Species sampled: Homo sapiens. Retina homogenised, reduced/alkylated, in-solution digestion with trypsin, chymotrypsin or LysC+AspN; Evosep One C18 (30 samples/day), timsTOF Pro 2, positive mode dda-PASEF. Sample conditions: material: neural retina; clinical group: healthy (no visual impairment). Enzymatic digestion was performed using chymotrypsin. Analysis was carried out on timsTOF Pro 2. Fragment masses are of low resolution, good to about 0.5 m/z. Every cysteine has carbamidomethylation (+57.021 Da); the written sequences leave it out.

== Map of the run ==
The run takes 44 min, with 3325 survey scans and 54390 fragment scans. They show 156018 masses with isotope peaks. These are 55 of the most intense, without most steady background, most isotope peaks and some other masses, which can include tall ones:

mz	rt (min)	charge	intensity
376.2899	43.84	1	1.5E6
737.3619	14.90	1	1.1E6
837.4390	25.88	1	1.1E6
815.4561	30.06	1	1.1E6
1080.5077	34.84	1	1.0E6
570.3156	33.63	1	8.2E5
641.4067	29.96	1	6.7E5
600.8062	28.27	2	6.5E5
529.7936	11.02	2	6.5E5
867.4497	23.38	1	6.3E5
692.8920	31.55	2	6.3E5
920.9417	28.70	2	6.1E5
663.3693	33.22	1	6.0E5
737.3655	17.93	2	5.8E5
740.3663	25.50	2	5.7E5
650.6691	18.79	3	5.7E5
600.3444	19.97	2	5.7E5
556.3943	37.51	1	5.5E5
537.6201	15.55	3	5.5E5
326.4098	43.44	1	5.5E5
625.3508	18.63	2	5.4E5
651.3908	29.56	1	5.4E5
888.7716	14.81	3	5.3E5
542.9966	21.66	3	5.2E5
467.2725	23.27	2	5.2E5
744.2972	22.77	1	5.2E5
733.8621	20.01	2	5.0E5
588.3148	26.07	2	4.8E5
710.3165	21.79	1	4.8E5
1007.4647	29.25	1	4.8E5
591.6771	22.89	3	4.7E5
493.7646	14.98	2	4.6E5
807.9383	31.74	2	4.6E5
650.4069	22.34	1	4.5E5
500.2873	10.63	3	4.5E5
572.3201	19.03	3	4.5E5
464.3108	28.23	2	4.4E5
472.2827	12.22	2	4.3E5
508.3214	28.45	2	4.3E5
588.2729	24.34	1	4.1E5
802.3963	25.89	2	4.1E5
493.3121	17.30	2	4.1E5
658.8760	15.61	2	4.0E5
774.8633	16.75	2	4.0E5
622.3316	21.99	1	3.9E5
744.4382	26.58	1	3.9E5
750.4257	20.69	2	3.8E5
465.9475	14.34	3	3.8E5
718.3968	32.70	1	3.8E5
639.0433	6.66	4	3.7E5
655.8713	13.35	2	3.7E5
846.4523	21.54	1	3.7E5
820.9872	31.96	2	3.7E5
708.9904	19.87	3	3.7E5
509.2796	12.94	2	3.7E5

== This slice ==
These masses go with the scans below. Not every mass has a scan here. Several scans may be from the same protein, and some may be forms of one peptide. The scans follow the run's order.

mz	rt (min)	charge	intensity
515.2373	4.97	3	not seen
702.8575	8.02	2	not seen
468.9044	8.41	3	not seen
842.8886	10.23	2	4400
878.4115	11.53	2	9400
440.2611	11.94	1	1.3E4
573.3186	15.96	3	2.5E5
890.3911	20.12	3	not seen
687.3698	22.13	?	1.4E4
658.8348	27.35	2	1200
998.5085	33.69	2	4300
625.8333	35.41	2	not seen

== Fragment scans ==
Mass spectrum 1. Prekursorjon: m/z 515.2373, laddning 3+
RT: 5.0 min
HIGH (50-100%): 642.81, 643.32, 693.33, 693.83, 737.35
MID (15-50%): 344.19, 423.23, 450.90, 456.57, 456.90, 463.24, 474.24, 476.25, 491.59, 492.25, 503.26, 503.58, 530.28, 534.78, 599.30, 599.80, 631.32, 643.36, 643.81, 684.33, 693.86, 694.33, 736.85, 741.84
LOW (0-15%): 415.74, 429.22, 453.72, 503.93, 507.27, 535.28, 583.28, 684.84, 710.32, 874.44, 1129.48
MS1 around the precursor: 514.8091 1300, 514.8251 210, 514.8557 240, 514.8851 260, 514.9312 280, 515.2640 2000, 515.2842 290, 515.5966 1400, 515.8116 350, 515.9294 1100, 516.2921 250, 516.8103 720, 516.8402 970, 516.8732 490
Top hit: ASTSEGHDKTSVSTH (very strong)
Matched peaks: 693.33: y13(2+); 642.81: y12(2+); 736.85: y14(2+); 491.59: y14(3+); 344.19: y3; 534.78: y10(2+); 599.30: y11(2+); 530.28: y5; 631.32: y6; 476.25: b5; 874.44: y8

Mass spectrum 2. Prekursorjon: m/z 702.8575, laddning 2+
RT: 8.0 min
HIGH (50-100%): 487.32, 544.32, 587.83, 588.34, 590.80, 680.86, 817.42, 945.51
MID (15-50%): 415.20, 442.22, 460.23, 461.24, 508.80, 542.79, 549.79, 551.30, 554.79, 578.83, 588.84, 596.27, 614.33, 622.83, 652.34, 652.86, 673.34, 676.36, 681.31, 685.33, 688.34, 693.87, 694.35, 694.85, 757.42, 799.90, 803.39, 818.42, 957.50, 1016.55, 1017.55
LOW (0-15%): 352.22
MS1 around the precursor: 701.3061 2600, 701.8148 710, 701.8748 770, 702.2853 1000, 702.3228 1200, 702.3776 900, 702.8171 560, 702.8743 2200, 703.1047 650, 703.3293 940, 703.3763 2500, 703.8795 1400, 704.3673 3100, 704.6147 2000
Top hit: TESAAKNTDAVRAA (very strong)
Matched peaks: 817.42: y8; 587.83: y12(2+); 588.34: b6; 487.32: y5; 544.32: y11(2+); 945.51: y9; 1016.55: y10; 442.22: b5-H2O; 460.23: b5; 685.33: b7-NH3 or y7-H2O; 508.80: y10(2+); 622.83: b12(2+); 818.42: y8 M+1; 803.39: b8; 652.34: y13(2+); 693.87: prec-H2O(2+)

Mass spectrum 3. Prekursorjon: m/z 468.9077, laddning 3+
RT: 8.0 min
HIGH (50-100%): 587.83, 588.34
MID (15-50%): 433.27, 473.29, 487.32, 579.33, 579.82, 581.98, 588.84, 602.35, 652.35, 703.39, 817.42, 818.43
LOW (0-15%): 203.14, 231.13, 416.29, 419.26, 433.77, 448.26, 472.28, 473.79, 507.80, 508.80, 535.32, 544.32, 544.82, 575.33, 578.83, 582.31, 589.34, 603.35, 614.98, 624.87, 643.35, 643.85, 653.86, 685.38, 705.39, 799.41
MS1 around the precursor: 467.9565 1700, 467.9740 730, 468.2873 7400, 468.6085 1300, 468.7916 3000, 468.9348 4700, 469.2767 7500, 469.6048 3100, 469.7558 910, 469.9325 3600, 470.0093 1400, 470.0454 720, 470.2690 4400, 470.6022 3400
Same neutral mass as scan 2, in a different charge state and at about the same time. The peaks in common include scan 2's b6, y5, y8, y11(2+), y12(2+) and y13(2+).
Top hit: TESAAKNTDAVRAA (very strong)
Matched peaks: 587.83: y12(2+); 588.34: b6; 817.42: y8; 487.32: y5; 703.39: y7; 602.35: y6; 818.43: y8 M+1; 652.35: y13(2+); 473.29: y9(2+); 231.13: b2; 643.35: y13-H2O(2+); 578.83: y12-H2O(2+); 416.29: y4; 544.32: y11(2+); 203.14: a2; 535.32: y11-H2O(2+); 799.41: y8-H2O

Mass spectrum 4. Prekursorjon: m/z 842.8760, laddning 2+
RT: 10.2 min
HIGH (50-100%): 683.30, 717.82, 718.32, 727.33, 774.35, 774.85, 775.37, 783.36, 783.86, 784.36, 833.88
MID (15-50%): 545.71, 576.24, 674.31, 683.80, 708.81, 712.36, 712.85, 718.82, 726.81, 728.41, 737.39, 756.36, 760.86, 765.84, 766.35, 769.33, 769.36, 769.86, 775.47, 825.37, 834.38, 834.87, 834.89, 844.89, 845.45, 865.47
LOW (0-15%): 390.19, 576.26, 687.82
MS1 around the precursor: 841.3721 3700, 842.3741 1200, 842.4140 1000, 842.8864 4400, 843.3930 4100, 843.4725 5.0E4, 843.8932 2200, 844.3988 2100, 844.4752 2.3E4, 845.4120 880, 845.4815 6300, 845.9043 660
Top hit: SSSQGEDEKTSQTSLT (very strong)
Matched peaks: 833.88: prec-H2O(2+); 576.24: b6; 865.47: y8; 674.31: b7-NH3; 737.39: y7; 712.36: y13(2+); 390.19: b4

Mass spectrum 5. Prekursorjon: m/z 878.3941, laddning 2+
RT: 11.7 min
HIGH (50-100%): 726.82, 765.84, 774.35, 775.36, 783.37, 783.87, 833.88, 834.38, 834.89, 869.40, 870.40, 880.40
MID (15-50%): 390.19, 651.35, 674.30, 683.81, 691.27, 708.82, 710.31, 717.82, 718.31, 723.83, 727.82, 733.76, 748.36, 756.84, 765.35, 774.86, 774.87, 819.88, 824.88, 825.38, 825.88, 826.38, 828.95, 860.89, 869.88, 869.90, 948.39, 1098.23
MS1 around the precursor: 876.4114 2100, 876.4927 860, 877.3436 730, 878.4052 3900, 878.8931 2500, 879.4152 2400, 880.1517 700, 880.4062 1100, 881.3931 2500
Top hit: SSSQGEDEKTSQTSLTA (very strong)
Matched peaks: 869.40: prec-H2O(2+); 390.19: b4; 691.27: b7; 948.39: b9

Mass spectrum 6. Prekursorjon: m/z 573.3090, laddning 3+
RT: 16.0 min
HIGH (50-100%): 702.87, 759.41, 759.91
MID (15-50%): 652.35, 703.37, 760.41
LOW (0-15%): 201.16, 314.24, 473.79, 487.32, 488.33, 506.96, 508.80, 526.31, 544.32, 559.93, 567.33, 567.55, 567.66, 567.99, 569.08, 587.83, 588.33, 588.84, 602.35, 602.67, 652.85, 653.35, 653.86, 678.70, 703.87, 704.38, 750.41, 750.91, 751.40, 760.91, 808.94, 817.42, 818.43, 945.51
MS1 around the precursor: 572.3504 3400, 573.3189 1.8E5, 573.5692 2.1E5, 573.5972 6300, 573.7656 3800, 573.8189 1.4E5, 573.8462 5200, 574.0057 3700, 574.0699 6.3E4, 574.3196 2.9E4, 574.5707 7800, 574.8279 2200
Compared with scan 3, this peptide measures about 313.20 Da heavier. The peaks in common include that scan's y5, y6, y7, y8 and y12(2+). Moved by the same mass, divided by the ion's charge: scan 3's y13(2+) to 808.94 (y16(2+) here).
Top hit: TVLTESAAKNTDAVRAA (very strong)
Matched peaks: 759.41: y15(2+); 702.87: y14(2+); 703.37: y7; 587.83: y12(2+); 817.42: y8; 602.35: y6; 487.32: y5; 314.24: b3; 818.43: y8 M+1; 201.16: b2; 945.51: y9; 808.94: y16(2+); 526.31: b5-H2O

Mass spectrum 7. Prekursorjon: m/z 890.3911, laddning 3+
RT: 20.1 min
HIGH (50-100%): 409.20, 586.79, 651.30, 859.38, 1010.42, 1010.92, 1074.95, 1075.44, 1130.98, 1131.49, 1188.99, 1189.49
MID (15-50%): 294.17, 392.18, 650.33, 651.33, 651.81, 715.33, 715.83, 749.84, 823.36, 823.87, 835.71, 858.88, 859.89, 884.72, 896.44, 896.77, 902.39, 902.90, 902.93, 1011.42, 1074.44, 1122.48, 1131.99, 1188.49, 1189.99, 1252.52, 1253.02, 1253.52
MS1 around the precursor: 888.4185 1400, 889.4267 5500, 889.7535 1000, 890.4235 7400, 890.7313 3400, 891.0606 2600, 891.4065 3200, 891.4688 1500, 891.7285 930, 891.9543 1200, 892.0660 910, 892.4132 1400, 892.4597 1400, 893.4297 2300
Top hit: SQNAGQKNQSEEQSEASSEQLDQF (strong)
Matched peaks: 1188.99: b22(2+); 1131.49: b21(2+); 586.79: b11(2+); 651.30: b12(2+); 1074.95: b20(2+); 409.20: y3; 1010.92: b19(2+); 902.39: b17(2+); 650.33: y5; 1253.02: b23(2+); 823.36: b15(2+); 858.88: b16(2+); 715.33: b13(2+); 884.72: prec-H2O(3+); 294.17: y2; 749.84: b14-H2O(2+)

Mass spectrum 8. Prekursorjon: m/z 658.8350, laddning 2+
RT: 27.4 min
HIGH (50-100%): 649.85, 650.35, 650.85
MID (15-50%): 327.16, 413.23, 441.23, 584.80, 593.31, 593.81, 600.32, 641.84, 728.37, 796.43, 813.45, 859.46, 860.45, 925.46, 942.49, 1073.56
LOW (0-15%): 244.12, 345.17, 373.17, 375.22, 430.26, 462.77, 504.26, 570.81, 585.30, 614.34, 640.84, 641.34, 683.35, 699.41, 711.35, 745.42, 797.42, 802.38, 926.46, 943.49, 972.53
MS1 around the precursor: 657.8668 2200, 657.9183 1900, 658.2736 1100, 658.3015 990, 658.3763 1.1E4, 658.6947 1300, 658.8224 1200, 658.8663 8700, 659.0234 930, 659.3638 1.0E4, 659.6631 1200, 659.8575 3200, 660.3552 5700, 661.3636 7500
Top hit: QDTINKLENEL (very strong)
Matched peaks: 649.85: prec-H2O(2+); 593.31: b10(2+); 859.46: y7; 1073.56: y9; 728.37: y6-NH3; 925.46: b8-NH3; 942.49: b8; 327.16: b3-H2O; 860.45: y7 M+1; 796.43: b7-NH3; 813.45: b7; 600.32: y5-NH3; 441.23: b4-NH3; 972.53: y8; 943.49: b8 M+1; 683.35: b6-NH3; 345.17: b3; 745.42: y6; 926.46: b8-NH3 M+1; 244.12: b2; 375.22: y3; 373.17: y6(2+); 430.26: a4 or y7(2+); 504.26: y4; 797.42: b7-NH3 M+1

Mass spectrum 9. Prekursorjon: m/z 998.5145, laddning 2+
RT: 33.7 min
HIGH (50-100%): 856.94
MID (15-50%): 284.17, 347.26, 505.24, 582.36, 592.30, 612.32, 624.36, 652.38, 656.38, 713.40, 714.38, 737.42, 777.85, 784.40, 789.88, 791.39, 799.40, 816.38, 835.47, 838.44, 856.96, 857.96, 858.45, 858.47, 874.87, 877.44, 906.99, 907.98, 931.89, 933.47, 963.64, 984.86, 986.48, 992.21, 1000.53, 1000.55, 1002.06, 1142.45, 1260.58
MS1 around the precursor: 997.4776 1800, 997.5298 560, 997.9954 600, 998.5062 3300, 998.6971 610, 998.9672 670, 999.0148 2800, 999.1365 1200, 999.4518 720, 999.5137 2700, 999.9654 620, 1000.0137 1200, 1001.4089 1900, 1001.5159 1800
Top hit: no peptide assigned

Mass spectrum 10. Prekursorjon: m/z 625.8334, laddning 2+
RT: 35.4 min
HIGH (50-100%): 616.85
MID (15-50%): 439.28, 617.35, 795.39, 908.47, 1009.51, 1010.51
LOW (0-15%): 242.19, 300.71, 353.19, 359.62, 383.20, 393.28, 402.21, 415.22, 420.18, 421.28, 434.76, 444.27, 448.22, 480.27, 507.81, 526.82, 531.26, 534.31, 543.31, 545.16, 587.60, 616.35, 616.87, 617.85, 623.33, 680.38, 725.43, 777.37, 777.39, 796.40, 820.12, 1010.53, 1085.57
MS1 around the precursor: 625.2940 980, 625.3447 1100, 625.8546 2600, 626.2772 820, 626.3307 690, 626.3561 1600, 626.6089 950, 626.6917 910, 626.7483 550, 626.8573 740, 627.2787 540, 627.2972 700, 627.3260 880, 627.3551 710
Top hit: QLTIDSLKDAF (very strong)
Matched peaks: 616.85: prec-H2O(2+); 795.39: y7; 1009.51: y9; 908.47: y8; 1010.51: y9 M+1; 439.28: b4-NH3; 480.27: y4; 543.31: a5 or b10(2+); 680.38: y6; 796.40: y7 M+1; 242.19: b2; 777.37: y7-H2O; 1085.57: b10; 507.81: b9(2+); 534.31: b10-H2O(2+)

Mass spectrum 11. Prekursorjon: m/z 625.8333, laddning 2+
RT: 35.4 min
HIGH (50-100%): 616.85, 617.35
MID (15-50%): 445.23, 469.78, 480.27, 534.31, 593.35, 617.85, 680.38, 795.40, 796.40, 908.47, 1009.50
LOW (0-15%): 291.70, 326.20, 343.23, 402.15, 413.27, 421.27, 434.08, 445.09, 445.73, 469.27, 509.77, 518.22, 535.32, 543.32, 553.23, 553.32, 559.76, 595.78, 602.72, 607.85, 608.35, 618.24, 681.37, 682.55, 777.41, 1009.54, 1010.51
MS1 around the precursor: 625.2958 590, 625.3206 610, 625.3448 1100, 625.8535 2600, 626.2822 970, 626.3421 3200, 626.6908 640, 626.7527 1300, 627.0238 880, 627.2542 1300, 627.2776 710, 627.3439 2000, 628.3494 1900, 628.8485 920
Same precursor as scan 10 and at about the same time. The peaks in common include scan 10's y4, y6, y7, y8 and y9.
Top hit: QLTIDSLKDAF (very strong)
Matched peaks: 616.85: prec-H2O(2+); 795.40: y7; 480.27: y4; 593.35: y5; 1009.50: y9; 680.38: y6; 908.47: y8; 326.20: b3-NH3; 553.32: b5-H2O; 681.37: y6 M+1; 343.23: b3; 777.41: y7-H2O; 543.32: a5 or b10(2+)

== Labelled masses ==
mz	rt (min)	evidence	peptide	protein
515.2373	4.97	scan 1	ASTSEGHDKTSVSTH	FAM169A
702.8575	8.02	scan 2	TESAAKNTDAVRAA	NEFL
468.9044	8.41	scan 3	TESAAKNTDAVRAA	NEFL
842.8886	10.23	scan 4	SSSQGEDEKTSQTSLT	FAM169A
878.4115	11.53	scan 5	SSSQGEDEKTSQTSLTA	FAM169A
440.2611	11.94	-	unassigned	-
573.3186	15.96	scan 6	TVLTESAAKNTDAVRAA	NEFL
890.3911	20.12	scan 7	SQNAGQKNQSEEQSEASSEQLDQF	FAM169A
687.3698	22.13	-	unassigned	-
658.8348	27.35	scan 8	QDTINKLENEL	NEFL
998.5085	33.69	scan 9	unassigned	-
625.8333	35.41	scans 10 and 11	QLTIDSLKDAF	FAM169A

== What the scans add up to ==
- Scans 1, 4, 5, 7, 10 and 11: 5 peptides of Soluble lamin-associated protein of 75 kDa (FAM169A, Q9Y6X4). These scans cover residues 302-327, 348-364 and 602-625 of its 670 residues.
- Scans 2, 3, 6 and 8: 3 peptides of Neurofilament light polypeptide (NEFL, P07196). These scans cover residues 285-301 and 348-358 of its 543 residues.